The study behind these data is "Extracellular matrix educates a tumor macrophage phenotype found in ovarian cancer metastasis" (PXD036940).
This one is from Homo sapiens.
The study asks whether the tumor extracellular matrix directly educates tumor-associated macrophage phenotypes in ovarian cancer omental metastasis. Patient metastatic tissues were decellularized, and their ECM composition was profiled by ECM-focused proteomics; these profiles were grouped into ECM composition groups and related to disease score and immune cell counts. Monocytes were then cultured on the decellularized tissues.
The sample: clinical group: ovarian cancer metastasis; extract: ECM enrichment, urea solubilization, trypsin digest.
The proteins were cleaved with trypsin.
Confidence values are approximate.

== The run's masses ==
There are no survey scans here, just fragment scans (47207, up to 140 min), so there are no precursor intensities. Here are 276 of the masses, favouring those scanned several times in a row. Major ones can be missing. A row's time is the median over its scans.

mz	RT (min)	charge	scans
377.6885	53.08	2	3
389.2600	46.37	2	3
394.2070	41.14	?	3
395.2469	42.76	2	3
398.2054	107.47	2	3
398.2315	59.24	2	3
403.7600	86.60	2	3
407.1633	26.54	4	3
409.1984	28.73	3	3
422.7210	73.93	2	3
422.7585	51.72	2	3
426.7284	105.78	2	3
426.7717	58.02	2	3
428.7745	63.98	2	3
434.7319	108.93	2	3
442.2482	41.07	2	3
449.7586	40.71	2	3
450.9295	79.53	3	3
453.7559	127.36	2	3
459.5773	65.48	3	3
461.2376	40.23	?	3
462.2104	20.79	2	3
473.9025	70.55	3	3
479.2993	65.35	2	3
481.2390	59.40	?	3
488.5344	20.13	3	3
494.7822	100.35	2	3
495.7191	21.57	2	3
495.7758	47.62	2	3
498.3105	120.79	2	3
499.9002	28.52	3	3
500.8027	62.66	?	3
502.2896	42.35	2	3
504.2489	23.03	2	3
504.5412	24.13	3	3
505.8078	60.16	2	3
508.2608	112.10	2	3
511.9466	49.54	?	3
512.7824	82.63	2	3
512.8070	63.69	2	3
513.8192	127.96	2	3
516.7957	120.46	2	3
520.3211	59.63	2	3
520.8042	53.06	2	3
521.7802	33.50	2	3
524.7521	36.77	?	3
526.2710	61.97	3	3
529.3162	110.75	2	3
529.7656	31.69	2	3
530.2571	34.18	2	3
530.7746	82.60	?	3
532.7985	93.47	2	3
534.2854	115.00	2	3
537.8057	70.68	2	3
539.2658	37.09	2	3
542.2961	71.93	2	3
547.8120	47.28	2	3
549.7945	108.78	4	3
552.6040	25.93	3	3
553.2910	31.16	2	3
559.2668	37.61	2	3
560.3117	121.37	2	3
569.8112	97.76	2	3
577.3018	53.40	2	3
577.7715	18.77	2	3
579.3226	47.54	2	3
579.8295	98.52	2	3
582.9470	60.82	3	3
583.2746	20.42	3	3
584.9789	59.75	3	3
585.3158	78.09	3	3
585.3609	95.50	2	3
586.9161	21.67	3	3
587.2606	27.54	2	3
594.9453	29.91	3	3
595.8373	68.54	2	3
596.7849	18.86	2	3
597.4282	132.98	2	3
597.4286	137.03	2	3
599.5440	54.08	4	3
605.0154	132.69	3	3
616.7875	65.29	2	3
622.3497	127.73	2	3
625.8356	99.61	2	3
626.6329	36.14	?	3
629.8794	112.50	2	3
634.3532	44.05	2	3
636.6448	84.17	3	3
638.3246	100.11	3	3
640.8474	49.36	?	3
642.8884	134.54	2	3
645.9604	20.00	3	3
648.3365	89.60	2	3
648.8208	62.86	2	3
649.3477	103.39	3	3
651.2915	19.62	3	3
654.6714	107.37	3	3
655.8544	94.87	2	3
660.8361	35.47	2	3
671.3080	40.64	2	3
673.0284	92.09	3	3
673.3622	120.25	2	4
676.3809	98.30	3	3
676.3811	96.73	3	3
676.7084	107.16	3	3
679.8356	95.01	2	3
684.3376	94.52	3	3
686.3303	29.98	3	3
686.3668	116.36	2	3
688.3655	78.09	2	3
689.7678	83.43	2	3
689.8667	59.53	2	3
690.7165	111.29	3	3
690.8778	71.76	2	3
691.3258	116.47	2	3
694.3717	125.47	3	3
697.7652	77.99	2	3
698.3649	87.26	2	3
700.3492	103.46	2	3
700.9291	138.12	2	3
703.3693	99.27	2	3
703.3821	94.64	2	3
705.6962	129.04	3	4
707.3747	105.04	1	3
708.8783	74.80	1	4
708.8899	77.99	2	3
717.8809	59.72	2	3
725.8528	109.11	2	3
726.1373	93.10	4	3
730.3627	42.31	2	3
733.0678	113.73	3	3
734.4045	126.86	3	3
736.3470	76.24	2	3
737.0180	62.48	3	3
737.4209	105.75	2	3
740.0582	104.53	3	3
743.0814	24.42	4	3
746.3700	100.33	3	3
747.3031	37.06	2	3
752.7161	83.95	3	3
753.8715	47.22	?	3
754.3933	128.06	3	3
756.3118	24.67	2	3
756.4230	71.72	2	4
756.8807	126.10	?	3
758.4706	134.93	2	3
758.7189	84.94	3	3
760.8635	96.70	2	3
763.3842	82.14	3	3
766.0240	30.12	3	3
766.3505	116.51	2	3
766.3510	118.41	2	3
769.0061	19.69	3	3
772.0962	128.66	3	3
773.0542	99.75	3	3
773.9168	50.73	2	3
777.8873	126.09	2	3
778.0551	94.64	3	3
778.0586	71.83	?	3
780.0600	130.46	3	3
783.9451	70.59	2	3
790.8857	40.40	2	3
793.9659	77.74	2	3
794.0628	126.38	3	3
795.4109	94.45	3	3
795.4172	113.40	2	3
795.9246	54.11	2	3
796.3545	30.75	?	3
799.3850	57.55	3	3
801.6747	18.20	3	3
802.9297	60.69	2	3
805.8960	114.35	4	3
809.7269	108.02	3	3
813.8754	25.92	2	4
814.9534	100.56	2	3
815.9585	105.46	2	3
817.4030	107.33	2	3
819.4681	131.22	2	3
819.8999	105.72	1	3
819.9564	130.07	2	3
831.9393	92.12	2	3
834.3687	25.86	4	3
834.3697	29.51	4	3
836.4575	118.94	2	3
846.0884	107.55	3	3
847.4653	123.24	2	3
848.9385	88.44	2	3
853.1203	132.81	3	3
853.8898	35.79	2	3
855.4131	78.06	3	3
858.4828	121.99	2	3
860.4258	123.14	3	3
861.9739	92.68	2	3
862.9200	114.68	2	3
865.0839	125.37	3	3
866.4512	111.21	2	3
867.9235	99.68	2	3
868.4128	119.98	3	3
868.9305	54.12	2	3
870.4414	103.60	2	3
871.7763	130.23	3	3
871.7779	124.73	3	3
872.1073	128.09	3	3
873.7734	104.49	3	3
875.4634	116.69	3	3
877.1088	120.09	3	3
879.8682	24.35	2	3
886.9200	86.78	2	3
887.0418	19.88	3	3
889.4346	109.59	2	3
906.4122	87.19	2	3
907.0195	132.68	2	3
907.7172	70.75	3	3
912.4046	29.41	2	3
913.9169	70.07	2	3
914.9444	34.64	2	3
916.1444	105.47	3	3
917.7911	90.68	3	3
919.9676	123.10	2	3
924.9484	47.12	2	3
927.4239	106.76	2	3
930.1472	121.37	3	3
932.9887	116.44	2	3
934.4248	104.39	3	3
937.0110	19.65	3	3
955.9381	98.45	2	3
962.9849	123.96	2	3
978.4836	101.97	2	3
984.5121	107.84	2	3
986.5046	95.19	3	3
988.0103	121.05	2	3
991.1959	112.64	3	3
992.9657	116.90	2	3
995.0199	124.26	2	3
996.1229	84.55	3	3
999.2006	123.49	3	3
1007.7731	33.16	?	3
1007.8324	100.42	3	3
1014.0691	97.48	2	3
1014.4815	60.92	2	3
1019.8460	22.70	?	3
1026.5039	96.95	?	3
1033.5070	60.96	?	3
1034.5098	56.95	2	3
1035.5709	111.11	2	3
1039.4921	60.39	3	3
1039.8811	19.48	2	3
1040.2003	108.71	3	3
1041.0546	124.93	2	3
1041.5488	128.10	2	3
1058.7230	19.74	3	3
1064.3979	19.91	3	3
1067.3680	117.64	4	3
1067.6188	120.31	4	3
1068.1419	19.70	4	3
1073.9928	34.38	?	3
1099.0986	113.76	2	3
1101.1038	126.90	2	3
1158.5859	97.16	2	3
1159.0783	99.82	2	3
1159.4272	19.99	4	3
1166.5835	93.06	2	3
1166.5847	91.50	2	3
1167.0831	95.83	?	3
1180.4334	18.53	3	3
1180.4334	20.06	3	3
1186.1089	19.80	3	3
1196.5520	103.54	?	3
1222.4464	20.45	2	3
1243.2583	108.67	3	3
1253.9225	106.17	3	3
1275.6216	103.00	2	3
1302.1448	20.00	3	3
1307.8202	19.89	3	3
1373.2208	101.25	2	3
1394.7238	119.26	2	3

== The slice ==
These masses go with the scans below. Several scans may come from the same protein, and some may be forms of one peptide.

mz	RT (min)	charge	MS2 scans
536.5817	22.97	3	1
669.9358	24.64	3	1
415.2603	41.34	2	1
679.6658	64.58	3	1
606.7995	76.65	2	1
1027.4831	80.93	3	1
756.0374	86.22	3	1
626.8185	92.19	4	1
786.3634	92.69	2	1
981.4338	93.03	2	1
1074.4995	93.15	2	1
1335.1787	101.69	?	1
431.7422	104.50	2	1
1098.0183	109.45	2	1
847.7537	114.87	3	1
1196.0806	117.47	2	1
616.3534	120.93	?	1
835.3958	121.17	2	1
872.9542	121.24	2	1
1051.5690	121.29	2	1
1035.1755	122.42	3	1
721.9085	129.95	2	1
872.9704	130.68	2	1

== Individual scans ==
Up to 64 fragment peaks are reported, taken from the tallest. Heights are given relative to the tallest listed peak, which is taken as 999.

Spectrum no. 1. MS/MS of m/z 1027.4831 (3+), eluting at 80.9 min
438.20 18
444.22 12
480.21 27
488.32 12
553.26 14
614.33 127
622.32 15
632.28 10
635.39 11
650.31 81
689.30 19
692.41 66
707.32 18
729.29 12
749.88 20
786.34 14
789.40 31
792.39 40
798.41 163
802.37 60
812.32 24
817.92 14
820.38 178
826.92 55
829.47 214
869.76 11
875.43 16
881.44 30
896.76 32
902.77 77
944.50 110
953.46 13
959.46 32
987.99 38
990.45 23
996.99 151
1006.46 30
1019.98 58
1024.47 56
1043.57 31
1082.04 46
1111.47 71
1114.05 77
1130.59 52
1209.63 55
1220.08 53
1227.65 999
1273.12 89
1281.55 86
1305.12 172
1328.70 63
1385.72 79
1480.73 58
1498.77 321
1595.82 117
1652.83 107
Identified fragments: 488.32 = y4, 635.39 = y5, 692.41 = y6, 829.47 = y7, 944.50 = y8, 1043.57 = y9, 1130.59 = y10, 1227.65 = y11, 614.33 = y11++, 1328.70 = y12, 1385.72 = y13, 1498.77 = y14, 749.88 = y14++, 1595.82 = y15, 798.41 = y15++, 1652.83 = y16, 826.92 = y16++, 1114.05 = y22++, 1220.08 = y24++, 1305.12 = y26++, 959.46 = y29+++, 1024.47 = b11, 1209.63 = y11-H2O, 789.40 = y15-H2O++, 817.92 = y16-H2O++, 1019.98 = y20-H2O++, 1082.04 = y22-CH4SO++, 1273.12 = y26-CH4SO++, 1006.46 = b11-H2O, 438.20 = internal P[Oxidation]GPP[Oxidation]G, 480.21 = internal PP[Oxidation]GPD, 553.26 = internal P[Oxidation]GPDGL
Sequences that fit:
1) GFP[Oxidation]GPP[Oxidation]GPDGLP[Oxidation]GSM[Oxidation]GPP[Oxidation]GTPSVDHGFLVTR, probability 0.75
2) anything else, probability 0.25

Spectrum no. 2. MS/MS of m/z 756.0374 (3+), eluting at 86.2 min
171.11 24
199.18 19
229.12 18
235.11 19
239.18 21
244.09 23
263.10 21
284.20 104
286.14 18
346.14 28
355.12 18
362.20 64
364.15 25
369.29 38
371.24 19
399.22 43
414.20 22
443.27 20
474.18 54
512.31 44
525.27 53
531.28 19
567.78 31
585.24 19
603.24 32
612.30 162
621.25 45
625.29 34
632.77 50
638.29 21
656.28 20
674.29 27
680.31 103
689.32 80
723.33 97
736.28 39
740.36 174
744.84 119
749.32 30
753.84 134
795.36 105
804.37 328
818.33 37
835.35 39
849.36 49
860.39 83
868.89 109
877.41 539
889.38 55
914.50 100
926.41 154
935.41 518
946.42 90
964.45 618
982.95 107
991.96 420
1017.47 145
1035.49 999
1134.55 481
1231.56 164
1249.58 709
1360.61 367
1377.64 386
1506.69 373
Identified fragments: 362.20 = y3, 525.27 = y4, 612.30 = y5, 740.36 = y6, 877.41 = y7, 964.45 = y8, 1035.49 = y9, 1134.55 = y10, 567.78 = y10++, 1249.58 = y11, 625.29 = y11++, 1377.64 = y12, 689.32 = y12++, 1506.69 = y13, 753.84 = y13++, 804.37 = y14++, 935.41 = y16++, 991.96 = y17++, 171.11 = b2, 284.20 = b3, 512.31 = b5, 723.33 = y6-NH3, 860.39 = y7-NH3, 1017.47 = y9-H2O, 1360.61 = y12-NH3, 680.31 = y12-H2O++, 744.84 = y13-H2O++, 795.36 = y14-H2O++, 868.89 = y15-H2O++, 926.41 = y16-H2O++, 982.95 = y17-H2O++, 229.12 = internal LD, 235.11 = internal DF-CO, 244.09 = internal QD, 263.10 = internal DF, 286.14 = internal DVA, 346.14 = internal DFT-H2O, 364.15 = internal DFT, 399.22 = internal GILD, 414.20 = internal QDVA, 474.18 = internal TEQD
Sequences that fit:
1) LGILDFTEQDVASHQSYSQK, probability 0.99

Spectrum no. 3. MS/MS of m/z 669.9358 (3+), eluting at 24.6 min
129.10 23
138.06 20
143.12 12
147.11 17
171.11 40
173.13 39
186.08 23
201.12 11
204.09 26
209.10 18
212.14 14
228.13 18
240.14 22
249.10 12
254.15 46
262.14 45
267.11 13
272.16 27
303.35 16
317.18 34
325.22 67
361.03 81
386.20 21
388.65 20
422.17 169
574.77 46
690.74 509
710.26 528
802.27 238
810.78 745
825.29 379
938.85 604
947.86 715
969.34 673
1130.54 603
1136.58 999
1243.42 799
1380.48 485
Identified fragments: 147.11 = y1, 262.14 = y2, 422.17 = y3, 710.26 = y5, 825.29 = y6, 969.34 = y8, 1243.42 = y10, 1380.48 = y11, 690.74 = y11++, 947.86 = y16++, 171.11 = b2, 272.16 = b3, 129.10 = y1-H2O, 267.11 = y4-NH3++, 810.78 = y13-NH3++, 938.85 = y16-H2O++, 254.15 = b3-H2O, 143.12 = a2, 173.13 = internal TV-CO, 201.12 = internal TV, 228.13 = internal VQ, 386.20 = internal GTVQ
Sequences that fit:
1) LGTVQEHC[Carbamidomethyl]NGSDC[Carbamidomethyl]QC[Carbamidomethyl]DK, probability 0.99

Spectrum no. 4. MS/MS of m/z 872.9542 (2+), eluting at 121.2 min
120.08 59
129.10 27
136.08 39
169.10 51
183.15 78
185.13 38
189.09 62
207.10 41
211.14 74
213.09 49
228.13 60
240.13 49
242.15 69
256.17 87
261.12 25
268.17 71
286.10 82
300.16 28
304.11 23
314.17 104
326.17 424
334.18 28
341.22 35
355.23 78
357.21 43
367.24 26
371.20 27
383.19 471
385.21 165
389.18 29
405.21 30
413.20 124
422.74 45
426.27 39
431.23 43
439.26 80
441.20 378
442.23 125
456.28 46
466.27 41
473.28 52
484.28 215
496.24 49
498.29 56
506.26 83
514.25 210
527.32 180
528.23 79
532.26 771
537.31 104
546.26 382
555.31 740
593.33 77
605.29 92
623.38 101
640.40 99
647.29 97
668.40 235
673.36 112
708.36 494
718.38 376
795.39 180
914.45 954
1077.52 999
Identified fragments: 207.10 = y2, 532.26 = y5, 647.29 = y6, 914.45 = y9, 1077.52 = y10, 185.13 = b2, 256.17 = b3, 385.21 = b4, 498.29 = b5, 555.31 = b6, 668.40 = b7, 189.09 = y2-H2O, 304.11 = y3-H2O, 514.25 = y5-H2O, 537.31 = b6-H2O, 357.21 = a4, 527.32 = a6, 640.40 = a7, 169.10 = internal PA, 183.15 = internal PL-CO, 211.14 = internal PL, 213.09 = internal DP, 261.12 = internal YP, 268.17 = internal PAV, 300.16 = internal ELG, 314.17 = internal IAE, 326.17 = internal DPL, 334.18 = internal GIY, 371.20 = internal AELG, 383.19 = internal PAVD, 413.20 = internal PLDS, 431.23 = internal GIYP, 441.20 = internal DPLD, 593.33 = internal PAVDPL, 136.08 = Imm-Y
Sequences that fit:
1) AIAELGIYPAVDPLDST, probability 0.99

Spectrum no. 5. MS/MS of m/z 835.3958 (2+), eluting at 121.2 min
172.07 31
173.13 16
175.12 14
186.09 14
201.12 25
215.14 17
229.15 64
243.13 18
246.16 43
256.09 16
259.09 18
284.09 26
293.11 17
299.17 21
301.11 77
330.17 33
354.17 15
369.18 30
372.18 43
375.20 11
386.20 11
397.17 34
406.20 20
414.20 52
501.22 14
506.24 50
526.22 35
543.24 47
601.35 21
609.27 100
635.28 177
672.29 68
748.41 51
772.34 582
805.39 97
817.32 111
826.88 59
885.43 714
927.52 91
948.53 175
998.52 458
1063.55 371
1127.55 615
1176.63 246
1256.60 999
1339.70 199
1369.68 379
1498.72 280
Identified fragments: 175.12 = y1, 246.16 = y2, 375.20 = y3, 506.24 = y4, 635.28 = y5, 772.34 = y6, 885.43 = y7, 998.52 = y8, 1127.55 = y9, 1256.60 = y10, 1369.68 = y11, 1498.72 = y12, 172.07 = b1, 301.11 = b2, 414.20 = b3, 543.24 = b4, 672.29 = b5, 284.09 = b2-NH3, 397.17 = b3-NH3, 526.22 = b4-NH3, 386.20 = a3, 826.88 = precursor-NH3++, 215.14 = internal EL-CO, 243.13 = internal EL, 259.09 = internal EE, 354.17 = internal ELE-H2O, 372.18 = internal ELE, 501.22 = internal ELEE
Sequences that fit:
1) [Carbamyl]-QELEEILHEMEAR, probability 0.75
2) anything else, probability 0.25

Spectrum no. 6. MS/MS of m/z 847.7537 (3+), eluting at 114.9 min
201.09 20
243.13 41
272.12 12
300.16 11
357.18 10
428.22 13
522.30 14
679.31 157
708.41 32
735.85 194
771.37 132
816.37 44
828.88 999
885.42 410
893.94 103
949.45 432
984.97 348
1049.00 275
Identified fragments: 816.37 = b8, 679.31 = b12++, 735.85 = b13++, 771.37 = b14++, 828.88 = b15++, 885.42 = b16++, 949.45 = b17++, 984.97 = b18++, 1049.00 = b19++, 243.13 = y2-H2O, 201.09 = internal AE, 300.16 = internal LEG, 357.18 = internal DLQ, 428.22 = internal QIAD
Sequences that fit:
1) KLEGDASDFHEQIADLQAQIAEL, probability 0.90

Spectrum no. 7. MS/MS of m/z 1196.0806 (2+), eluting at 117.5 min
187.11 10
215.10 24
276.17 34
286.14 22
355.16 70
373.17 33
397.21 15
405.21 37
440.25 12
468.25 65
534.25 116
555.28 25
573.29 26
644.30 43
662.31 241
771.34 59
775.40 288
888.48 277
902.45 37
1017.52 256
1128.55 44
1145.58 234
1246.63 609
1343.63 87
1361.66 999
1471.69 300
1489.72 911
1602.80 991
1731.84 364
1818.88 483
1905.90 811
Identified fragments: 276.17 = y2, 405.21 = y3, 534.25 = y4, 662.31 = y5, 775.40 = y6, 888.48 = y7, 1017.52 = y8, 1145.58 = y9, 1246.63 = y10, 1361.66 = y11, 1489.72 = y12, 1602.80 = y13, 1731.84 = y14, 1818.88 = y15, 1905.90 = y16, 215.10 = b2, 286.14 = b3, 373.17 = b4, 573.29 = b6, 902.45 = b9, 644.30 = y5-H2O, 355.16 = b4-H2O, 468.25 = b5-H2O, 555.28 = b6-H2O, 187.11 = a2
Sequences that fit:
1) DVASLSSQ[Deamidated]LQDTQELLQEETR, probability 0.98

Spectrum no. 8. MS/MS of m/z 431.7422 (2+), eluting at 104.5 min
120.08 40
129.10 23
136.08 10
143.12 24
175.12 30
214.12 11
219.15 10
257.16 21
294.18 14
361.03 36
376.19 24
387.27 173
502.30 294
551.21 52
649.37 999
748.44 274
Identified fragments: 175.12 = y1, 387.27 = y3, 502.30 = y4, 649.37 = y5, 748.44 = y6, 214.12 = b2, 257.16 = y2-NH3, 376.19 = internal FDL, 120.08 = Imm-F
Sequences that fit:
1) NVFDLVR, probability 0.99

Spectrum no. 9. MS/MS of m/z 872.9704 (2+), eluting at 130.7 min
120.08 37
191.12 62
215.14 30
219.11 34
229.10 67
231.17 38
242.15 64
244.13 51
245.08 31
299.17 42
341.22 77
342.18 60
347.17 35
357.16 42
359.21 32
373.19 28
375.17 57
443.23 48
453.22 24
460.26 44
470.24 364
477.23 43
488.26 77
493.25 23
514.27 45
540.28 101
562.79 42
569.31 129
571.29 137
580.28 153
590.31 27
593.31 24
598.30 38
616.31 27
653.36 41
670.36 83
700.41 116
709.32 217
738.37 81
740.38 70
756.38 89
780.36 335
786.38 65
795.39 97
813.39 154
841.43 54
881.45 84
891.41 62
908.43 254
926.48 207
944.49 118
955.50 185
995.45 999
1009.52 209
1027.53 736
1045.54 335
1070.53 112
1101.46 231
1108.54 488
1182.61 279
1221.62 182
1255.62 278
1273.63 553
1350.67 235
Identified fragments: 231.17 = y2, 700.41 = y6, 244.13 = b3, 375.17 = b4, 488.26 = b5, 616.31 = b7, 944.49 = b11, 1045.54 = b12, 1273.63 = b14, 341.22 = y3-H2O, 357.16 = b4-H2O, 470.24 = b5-H2O, 598.30 = b7-H2O, 756.38 = b9-H2O, 813.39 = b10-H2O, 926.48 = b11-H2O, 1027.53 = b12-H2O, 1255.62 = b14-H2O, 347.17 = a4, 460.26 = a5, 242.15 = internal IAG, 299.17 = internal IAGG, 342.18 = internal PML, 373.19 = internal MLQ, 443.23 = internal ITPM, 569.31 = internal PMLQV
Sequences that fit:
1) SVGMIAGGTGITPMLQVI, probability 0.90

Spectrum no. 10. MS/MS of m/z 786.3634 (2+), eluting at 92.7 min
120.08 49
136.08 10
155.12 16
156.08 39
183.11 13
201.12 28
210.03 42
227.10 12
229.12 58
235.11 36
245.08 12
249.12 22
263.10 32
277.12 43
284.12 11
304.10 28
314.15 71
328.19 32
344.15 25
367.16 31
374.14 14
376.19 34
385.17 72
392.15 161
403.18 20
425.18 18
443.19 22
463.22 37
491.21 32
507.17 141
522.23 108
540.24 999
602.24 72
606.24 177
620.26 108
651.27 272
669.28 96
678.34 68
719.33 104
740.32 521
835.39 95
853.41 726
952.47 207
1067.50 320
Identified fragments: 156.08 = y1, 314.15 = y3, 443.19 = y4, 540.24 = y5, 669.28 = y6, 740.32 = y7, 853.41 = y8, 952.47 = y9, 1067.50 = y10, 229.12 = b2, 376.19 = b3, 620.26 = b5, 719.33 = b6, 425.18 = y4-H2O, 522.23 = y5-H2O, 651.27 = y6-H2O, 835.39 = y8-H2O, 602.24 = b5-H2O, 201.12 = a2, 227.10 = internal EP, 235.11 = internal DF-CO, 245.08 = internal ED, 249.12 = internal FE-CO, 263.10 = internal DF, 277.12 = internal FE, 284.12 = internal PEG, 328.19 = internal DVI, 344.15 = internal EDV, 374.14 = internal DFE-H2O, 385.17 = internal PEGT, 392.15 = internal DFE, 491.21 = internal FEDV, 507.17 = internal DFED, 120.08 = Imm-F
Sequences that fit:
1) IDFEDVIAEPEGTH, probability 0.99

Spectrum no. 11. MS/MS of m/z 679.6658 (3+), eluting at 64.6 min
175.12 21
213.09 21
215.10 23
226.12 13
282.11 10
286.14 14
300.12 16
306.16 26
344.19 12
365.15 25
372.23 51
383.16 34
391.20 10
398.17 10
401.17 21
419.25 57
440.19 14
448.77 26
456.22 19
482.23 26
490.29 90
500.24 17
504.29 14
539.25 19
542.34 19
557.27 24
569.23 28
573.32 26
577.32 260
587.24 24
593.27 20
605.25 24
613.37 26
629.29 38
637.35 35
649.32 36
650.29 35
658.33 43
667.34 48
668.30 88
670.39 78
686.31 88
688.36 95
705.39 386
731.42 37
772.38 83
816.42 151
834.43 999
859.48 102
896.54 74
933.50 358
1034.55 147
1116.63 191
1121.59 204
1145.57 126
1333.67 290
Identified fragments: 175.12 = y1, 306.16 = y2, 419.25 = y3, 490.29 = y4, 577.32 = y5, 705.39 = y6, 834.43 = y7, 933.50 = y8, 1034.55 = y9, 1121.59 = y10, 286.14 = b3, 688.36 = y6-NH3, 344.19 = y6-H2O++, 816.42 = y7-H2O, 658.33 = y12-NH3++, 456.22 = b5-H2O, 557.27 = b6-H2O, 686.31 = b7-H2O
Sequences that fit:
1) VN[Deamidated]ASTTEPNSTVEQSALMR picked at isotope +1, probability 0.55
2) VNASTTEPNSTVEQSALMR picked at isotope +2, probability 0.25
3) VNASTTEPN[Deamidated]STVEQSALMR picked at isotope +1, probability 0.05
A deamidated peptide is hard to tell from a heavier isotope of the unmodified one.

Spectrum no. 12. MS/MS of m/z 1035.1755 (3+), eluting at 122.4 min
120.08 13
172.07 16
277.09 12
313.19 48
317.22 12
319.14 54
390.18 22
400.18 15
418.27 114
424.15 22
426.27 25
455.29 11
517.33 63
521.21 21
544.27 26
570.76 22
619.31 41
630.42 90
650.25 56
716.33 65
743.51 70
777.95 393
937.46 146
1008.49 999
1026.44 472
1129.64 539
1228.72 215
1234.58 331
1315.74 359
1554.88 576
Identified fragments: 317.22 = y3, 418.27 = y4, 517.33 = y5, 630.42 = y6, 743.51 = y7, 1129.64 = y10, 1228.72 = y11, 1315.74 = y12, 172.07 = b1, 319.14 = b2, 390.18 = b3, 937.46 = b8, 1008.49 = b9, 1234.58 = b11, 544.27 = b10-H2O++, 277.09 = internal M[Oxidation]E, 424.15 = internal EFM[Oxidation], 455.29 = internal EILV, 521.21 = internal PEFM[Oxidation], 619.31 = internal PIHAEA, 650.25 = internal PEFM[Oxidation]E, 120.08 = Imm-F
Sequences that fit:
1) [Carbamyl]-QFAPIHAEAPEFM[Oxidation]EMSVEQEILVTGIK, probability 0.65
2) [Carbamyl]-QFAPIHAEAPEFMEM[Oxidation]SVEQEILVTGIK, probability 0.20
3) anything else, probability 0.15
Too few site-determining ions to place the modification firmly.

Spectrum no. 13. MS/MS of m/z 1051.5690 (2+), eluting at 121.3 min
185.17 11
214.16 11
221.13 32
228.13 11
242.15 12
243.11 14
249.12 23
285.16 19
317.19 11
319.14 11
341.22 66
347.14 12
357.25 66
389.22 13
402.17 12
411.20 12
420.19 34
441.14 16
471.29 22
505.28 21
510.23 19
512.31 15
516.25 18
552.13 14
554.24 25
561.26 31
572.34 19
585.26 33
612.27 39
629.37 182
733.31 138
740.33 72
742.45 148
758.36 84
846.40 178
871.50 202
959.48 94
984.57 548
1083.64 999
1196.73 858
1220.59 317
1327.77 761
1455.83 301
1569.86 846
Identified fragments: 357.25 = y3, 471.29 = y4, 572.34 = y5, 629.37 = y6, 742.45 = y7, 871.50 = y8, 984.57 = y9, 1083.64 = y10, 1196.73 = y11, 1327.77 = y12, 1455.83 = y13, 1569.86 = y14, 249.12 = b2, 420.19 = b4, 402.17 = b4-H2O, 516.25 = b5-NH3, 221.13 = a2, 228.13 = internal LN, 243.11 = internal NQ, 285.16 = internal NGL, 319.14 = internal FNG
Sequences that fit:
1) TFNGLNQMIVIELGTNPLK, probability 0.99

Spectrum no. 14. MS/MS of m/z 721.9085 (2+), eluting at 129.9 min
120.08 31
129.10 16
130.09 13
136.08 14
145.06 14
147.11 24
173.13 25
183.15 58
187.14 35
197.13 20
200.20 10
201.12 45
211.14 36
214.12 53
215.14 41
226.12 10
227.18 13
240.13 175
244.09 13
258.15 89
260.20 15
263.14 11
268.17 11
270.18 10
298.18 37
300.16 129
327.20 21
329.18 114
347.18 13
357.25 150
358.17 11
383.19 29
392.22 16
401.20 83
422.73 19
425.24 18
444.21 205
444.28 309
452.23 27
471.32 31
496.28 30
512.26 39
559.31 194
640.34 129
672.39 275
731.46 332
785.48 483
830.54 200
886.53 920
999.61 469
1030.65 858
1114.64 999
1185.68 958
Identified fragments: 147.11 = y1, 260.20 = y2, 357.25 = y3, 444.28 = y4, 559.31 = y5, 672.39 = y6, 785.48 = y7, 886.53 = y8, 999.61 = y9, 1114.64 = y10, 1185.68 = y11, 145.06 = b1, 258.15 = b2, 329.18 = b3, 444.21 = b4, 129.10 = y1-H2O, 130.09 = y1-NH3, 240.13 = b2-H2O, 640.34 = b6-H2O, 183.15 = internal PI-CO, 187.14 = internal LT-CO, 197.13 = internal LT-H2O, 211.14 = internal PI, 215.14 = internal LT, 227.18 = internal LL, 298.18 = internal SPI, 300.16 = internal LAD, 401.20 = internal ADLT
Sequences that fit:
1) [Carbamyl]-TLADLTLLDSPIK, probability 0.85
2) anything else, probability 0.15

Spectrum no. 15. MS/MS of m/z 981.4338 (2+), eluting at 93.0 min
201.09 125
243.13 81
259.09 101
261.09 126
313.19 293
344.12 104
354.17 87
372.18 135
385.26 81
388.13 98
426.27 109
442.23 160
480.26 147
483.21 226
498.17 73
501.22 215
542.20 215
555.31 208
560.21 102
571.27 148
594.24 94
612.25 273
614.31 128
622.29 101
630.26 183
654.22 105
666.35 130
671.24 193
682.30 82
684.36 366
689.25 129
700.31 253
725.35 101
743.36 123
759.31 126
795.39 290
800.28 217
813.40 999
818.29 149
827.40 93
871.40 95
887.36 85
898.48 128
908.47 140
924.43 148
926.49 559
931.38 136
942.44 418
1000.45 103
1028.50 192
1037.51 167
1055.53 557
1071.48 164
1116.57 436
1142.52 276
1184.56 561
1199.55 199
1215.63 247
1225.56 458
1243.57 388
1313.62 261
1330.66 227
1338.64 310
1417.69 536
Identified fragments: 313.19 = b3, 426.27 = b4, 555.31 = b5, 684.36 = b6, 813.40 = b7, 926.49 = b8, 1055.53 = b9, 1184.56 = b10, 1313.62 = b11, 201.09 = y2-H2O, 666.35 = b6-H2O, 795.39 = b7-H2O, 908.47 = b8-H2O, 1037.51 = b9-H2O, 898.48 = a8, 354.17 = internal LEE-H2O, 372.18 = internal LEE, 388.13 = internal EEE, 442.23 = internal AQLE, 501.22 = internal LEEE
Sequences that fit:
1) IAQLEEELEEEQGNMEA, probability 0.99

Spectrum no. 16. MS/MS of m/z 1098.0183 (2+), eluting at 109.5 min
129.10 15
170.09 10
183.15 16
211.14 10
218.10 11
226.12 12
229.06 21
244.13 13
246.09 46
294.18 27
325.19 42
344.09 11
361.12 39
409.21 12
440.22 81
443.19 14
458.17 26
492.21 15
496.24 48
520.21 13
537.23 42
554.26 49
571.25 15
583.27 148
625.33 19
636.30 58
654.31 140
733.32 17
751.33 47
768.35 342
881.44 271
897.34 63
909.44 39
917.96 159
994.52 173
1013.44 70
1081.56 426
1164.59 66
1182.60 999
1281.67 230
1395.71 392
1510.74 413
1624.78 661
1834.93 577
Identified fragments: 294.18 = y2, 409.21 = y3, 496.24 = y4, 583.27 = y5, 654.31 = y6, 768.35 = y7, 881.44 = y8, 994.52 = y9, 1081.56 = y10, 1182.60 = y11, 1281.67 = y12, 1395.71 = y13, 1510.74 = y14, 1624.78 = y15, 1834.93 = y17, 917.96 = y17++, 246.09 = b2, 361.12 = b3, 458.17 = b4, 571.25 = b5, 1013.44 = b9, 636.30 = y6-H2O, 751.33 = y7-NH3, 1164.59 = y11-H2O, 909.44 = y17-NH3++, 229.06 = b2-NH3, 344.09 = b3-NH3, 897.34 = b8-NH3, 218.10 = a2, 183.15 = internal PL-CO, 211.14 = internal PL, 244.13 = internal DK, 325.19 = internal PLN, 440.22 = internal DPLN, 443.19 = internal NDNV, 554.26 = internal PLNDN
Sequences that fit:
1) NMDPLNDNVTSLLNASSDKF, probability 0.99

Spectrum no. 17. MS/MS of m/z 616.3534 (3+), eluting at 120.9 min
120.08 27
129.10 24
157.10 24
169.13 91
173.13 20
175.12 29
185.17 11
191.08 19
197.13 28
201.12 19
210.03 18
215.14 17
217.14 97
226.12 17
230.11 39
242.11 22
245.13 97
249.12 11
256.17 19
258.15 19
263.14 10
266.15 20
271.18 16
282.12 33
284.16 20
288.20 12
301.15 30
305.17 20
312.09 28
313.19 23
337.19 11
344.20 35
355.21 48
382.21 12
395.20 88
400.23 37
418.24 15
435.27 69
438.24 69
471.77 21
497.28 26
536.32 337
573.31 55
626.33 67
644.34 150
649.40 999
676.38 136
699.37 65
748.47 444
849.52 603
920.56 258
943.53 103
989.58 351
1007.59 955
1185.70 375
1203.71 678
Identified fragments: 175.12 = y1, 288.20 = y2, 435.27 = y3, 536.32 = y4, 649.40 = y5, 748.47 = y6, 849.52 = y7, 920.56 = y8, 1007.59 = y9, 1203.71 = y11, 245.13 = b2, 344.20 = b3, 573.31 = b6, 644.34 = b7, 271.18 = y2-NH3, 418.24 = y3-NH3, 989.58 = y9-H2O, 1185.70 = y11-H2O, 626.33 = b7-H2O, 217.14 = a2, 169.13 = internal PV-CO, 173.13 = internal VT-CO, 197.13 = internal PV, 201.12 = internal VT, 215.14 = internal LT, 230.11 = internal TGA, 249.12 = internal TF, 258.15 = internal VTG, 266.15 = internal PVS-H2O, 284.16 = internal PVS, 301.15 = internal TGAA, 120.08 = Imm-F
Sequences that fit:
1) LMVTGAAPVSATVLTFLR, probability 0.99

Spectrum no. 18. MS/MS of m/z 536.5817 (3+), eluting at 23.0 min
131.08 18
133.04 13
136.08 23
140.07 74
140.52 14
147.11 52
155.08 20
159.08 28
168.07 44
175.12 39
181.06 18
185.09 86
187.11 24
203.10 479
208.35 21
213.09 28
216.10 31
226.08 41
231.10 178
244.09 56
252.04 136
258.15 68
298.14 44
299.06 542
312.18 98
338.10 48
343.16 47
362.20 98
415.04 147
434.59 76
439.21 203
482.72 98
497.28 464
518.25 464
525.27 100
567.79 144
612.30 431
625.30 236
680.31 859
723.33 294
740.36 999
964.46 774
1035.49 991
Compared with scan 2, this peptide measures about 658.37 Da lighter. Shared peaks include scan 2's y3, y4, y5, y6, y8, y9, y10++ and y11++.
Identified fragments: 147.11 = y1, 362.20 = y3, 525.27 = y4, 612.30 = y5, 740.36 = y6, 439.21 = y7++, 964.46 = y8, 482.72 = y8++, 1035.49 = y9, 518.25 = y9++, 567.79 = y10++, 625.30 = y11++, 231.10 = b2, 258.15 = y2-NH3, 298.14 = y5-NH3++, 723.33 = y6-NH3, 680.31 = y12-H2O++, 213.09 = b2-H2O, 203.10 = a2, 131.08 = internal AS-CO, 159.08 = internal AS, 216.10 = internal QS, 244.09 = internal QD, 343.16 = internal QDV, 136.08 = Imm-Y
Sequences that fit:
1) TEQDVASHQSYSQK, probability 0.99

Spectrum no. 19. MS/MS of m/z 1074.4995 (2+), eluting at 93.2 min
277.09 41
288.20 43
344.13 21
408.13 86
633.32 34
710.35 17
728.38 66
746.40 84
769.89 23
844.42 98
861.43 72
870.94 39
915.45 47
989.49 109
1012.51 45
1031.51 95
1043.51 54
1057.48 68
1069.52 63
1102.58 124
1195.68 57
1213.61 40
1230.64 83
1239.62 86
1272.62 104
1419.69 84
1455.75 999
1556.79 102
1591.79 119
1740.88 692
Identified fragments: 288.20 = y2, 633.32 = y5, 746.40 = y6, 861.43 = y7, 989.49 = y8, 1102.58 = y9, 1230.64 = y10, 1455.75 = y12, 728.38 = y12++, 1556.79 = y13, 1740.88 = y15, 870.94 = y15++, 277.09 = b2, 408.13 = b3, 1213.61 = y10-NH3, 769.89 = y13-H2O++, 344.13 = b3-CH4SO, 710.35 = internal PQQLQN[Deamidated]
Sequences that fit:
1) M[Oxidation]EMPSTPQQLQN[Deamidated]LTEDIR, probability 0.85
2) MEM[Oxidation]PSTPQQLQN[Deamidated]LTEDIR, probability 0.15
Too few site-determining ions to place the modification firmly.

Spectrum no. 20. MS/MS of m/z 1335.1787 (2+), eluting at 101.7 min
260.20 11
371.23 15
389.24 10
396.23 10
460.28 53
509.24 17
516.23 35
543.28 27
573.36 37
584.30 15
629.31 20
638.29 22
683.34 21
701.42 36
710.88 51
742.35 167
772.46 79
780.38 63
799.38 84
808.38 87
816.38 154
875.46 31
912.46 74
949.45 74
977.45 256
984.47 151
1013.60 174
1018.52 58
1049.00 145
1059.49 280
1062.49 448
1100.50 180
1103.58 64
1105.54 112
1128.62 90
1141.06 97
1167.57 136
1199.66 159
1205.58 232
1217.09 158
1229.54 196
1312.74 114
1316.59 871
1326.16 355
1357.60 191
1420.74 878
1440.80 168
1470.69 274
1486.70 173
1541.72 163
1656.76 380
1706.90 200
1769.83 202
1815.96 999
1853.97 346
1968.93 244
Compared with scan 6, the neutral mass is about 128.10 Da heavier. Recurring here: scan 6's b8, b17++ and b19++.
Identified fragments: 260.20 = y2, 389.24 = y3, 460.28 = y4, 573.36 = y5, 701.42 = y6, 772.46 = y7, 1013.60 = y9, 1128.62 = y10, 1199.66 = y11, 1312.74 = y12, 1440.80 = y13, 1706.90 = y15, 1853.97 = y16, 371.23 = b3, 543.28 = b5, 816.38 = b8, 1100.50 = b10, 1229.54 = b11, 1357.60 = b12, 1470.69 = b13, 1541.72 = b14, 1656.76 = b15, 1769.83 = b16, 949.45 = b17++, 1968.93 = b18, 1049.00 = b19++, 1105.54 = b20++, 1141.06 = b21++, 1205.58 = b22++, 683.34 = b7-H2O, 1326.16 = precursor-H2O++
Sequences that fit:
1) KLEGDASDFHEQIADLQAQIAELK, probability 0.99

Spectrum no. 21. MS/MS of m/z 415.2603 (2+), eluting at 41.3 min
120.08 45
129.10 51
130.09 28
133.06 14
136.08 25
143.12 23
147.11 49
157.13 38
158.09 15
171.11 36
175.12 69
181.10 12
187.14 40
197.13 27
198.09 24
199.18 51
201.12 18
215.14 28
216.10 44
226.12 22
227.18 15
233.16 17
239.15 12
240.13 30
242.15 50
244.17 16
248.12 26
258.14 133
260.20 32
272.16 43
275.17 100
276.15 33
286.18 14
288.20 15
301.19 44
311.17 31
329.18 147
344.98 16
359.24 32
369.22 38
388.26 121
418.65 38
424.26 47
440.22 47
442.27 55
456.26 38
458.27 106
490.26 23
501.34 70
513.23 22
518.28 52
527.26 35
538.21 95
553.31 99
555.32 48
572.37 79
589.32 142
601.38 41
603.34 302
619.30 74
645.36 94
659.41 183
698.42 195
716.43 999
Identified fragments: 147.11 = y1, 275.17 = y2, 388.26 = y3, 501.34 = y4, 572.37 = y5, 659.41 = y6, 716.43 = y7, 171.11 = b2, 258.14 = b3, 329.18 = b4, 442.27 = b5, 129.10 = y1-H2O, 130.09 = y1-NH3, 698.42 = y7-H2O, 240.13 = b3-H2O, 311.17 = b4-H2O, 424.26 = b5-H2O, 143.12 = a2, 301.19 = a4, 198.09 = internal GSA-H2O, 199.18 = internal LI-CO, 216.10 = internal GSA, 227.18 = internal LI, 242.15 = internal IQ, 272.16 = internal SAL
Sequences that fit:
1) IGSALIQK, probability 0.99

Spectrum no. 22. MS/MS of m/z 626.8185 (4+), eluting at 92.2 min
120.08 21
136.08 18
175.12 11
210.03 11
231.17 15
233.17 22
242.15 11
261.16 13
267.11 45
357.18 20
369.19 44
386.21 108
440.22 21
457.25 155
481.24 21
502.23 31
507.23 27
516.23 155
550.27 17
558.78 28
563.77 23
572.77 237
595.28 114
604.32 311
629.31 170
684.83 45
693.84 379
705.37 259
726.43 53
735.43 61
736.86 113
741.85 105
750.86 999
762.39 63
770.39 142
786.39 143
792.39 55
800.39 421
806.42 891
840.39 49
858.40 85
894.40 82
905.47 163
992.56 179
Identified fragments: 175.12 = y1, 386.21 = y3, 457.25 = y4, 604.32 = y5, 705.37 = y6, 806.42 = y7, 267.11 = b2, 481.24 = b4, 595.28 = b5, 894.40 = b8, 516.23 = b9++, 572.77 = b10++, 629.31 = b11++, 693.84 = b12++, 750.86 = b13++, 800.39 = b14++, 369.19 = y3-NH3, 440.22 = y4-NH3, 507.23 = b9-H2O++, 563.77 = b10-H2O++, 684.83 = b12-H2O++, 741.85 = b13-H2O++, 357.18 = internal IEN, 550.27 = internal PDSHL, 120.08 = Imm-F
Sequences that fit:
1) HETLNPDSHLIENVVTTFAPNR, probability 0.99

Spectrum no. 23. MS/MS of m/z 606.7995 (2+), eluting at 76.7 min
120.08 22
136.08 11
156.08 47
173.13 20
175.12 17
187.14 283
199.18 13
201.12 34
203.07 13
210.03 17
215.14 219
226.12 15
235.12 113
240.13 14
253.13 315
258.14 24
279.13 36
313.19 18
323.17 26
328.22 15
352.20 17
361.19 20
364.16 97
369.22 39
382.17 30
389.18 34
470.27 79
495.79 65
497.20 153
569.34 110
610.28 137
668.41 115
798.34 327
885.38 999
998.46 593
Identified fragments: 156.08 = y1, 253.13 = y2, 382.17 = y3, 497.20 = y4, 610.28 = y5, 798.34 = y7, 885.38 = y8, 998.46 = y9, 215.14 = b2, 328.22 = b3, 235.12 = y2-H2O, 364.16 = y3-H2O, 187.14 = a2, 173.13 = internal IS-CO, 201.12 = internal IS, 240.13 = internal ISG-H2O, 258.14 = internal ISG, 389.18 = internal ISGM
Sequences that fit:
1) TLISGMIDEPH, probability 0.99

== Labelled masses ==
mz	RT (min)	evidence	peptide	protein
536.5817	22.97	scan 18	TEQDVASHQSYSQK	CD34
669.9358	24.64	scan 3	LGTVQEHC[Carbamidomethyl]NGSDC[Carbamidomethyl]QC[Carbamidomethyl]DK	LAMB1
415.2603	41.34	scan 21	IGSALIQK	ACSL1
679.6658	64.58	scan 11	VN[Deamidated]ASTTEPNSTVEQSALMR picked at isotope +1 (uncertain)	LAMB1
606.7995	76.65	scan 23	TLISGMIDEPH	LRP1
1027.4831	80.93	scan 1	GFP[Oxidation]GPP[Oxidation]GPDGLP[Oxidation]GSM[Oxidation]GPP[Oxidation]GTPSVDHGFLVTR (uncertain)	COL4A1, if the peptide is right
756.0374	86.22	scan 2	LGILDFTEQDVASHQSYSQK	CD34
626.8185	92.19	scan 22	HETLNPDSHLIENVVTTFAPNR	LAMB1
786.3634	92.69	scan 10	IDFEDVIAEPEGTH	CAV1
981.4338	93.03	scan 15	IAQLEEELEEEQGNMEA	MYH11
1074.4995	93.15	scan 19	M[Oxidation]EMPSTPQQLQN[Deamidated]LTEDIR (site uncertain)	LAMB1
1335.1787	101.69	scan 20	KLEGDASDFHEQIADLQAQIAELK	MYH11
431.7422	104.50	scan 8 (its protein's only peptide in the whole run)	NVFDLVR	WHRN (rests on one peptide)
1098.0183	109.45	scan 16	NMDPLNDNVTSLLNASSDKF	MYH11
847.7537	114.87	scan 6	KLEGDASDFHEQIADLQAQIAEL	MYH11
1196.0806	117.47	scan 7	DVASLSSQ[Deamidated]LQDTQELLQEETR	MYH11
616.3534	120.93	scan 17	LMVTGAAPVSATVLTFLR	ACSL1
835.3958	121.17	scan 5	[Carbamyl]-QELEEILHEMEAR (uncertain)	MYH11, if the peptide is right
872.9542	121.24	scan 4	AIAELGIYPAVDPLDST	ATP5F1B
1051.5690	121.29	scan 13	TFNGLNQMIVIELGTNPLK	DCN
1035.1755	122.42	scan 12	[Carbamyl]-QFAPIHAEAPEFM[Oxidation]EMSVEQEILVTGIK (site uncertain)	ATP5F1B
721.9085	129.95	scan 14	[Carbamyl]-TLADLTLLDSPIK	APOB
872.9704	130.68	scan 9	SVGMIAGGTGITPMLQVI	CYB5R3

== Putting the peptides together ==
- Scans 2 and 18: 2 peptides of Hematopoietic progenitor cell antigen CD34 (CD34, P28906). These scans cover residues 270-289 of its 385 residues.
- Scans 3, 11, 19 and 22: 4 peptides of Laminin subunit beta-1 (LAMB1, P07942). These scans cover residues 86-107, 1033-1049, 1335-1353 and 1531-1548 of its 1786 residues.
- Scans 4 and 12: 2 peptides of ATP synthase F(1) complex subunit beta, mitochondrial (ATP5F1B, P06576). These scans cover residues 162-188 and 388-404 of its 529 residues.
- Scans 6, 7, 15, 16 and 20: 5 peptides of Myosin-11 (MYH11, P35749). These scans cover residues 595-614, 1059-1082, 1309-1329 and 1738-1754 of its 1972 residues. Scan 5 may belong here too.
- Scans 17 and 21: 2 peptides of Long-chain-fatty-acid--CoA ligase 1 (ACSL1, P33121). These scans cover residues 133-140 and 430-447 of its 698 residues.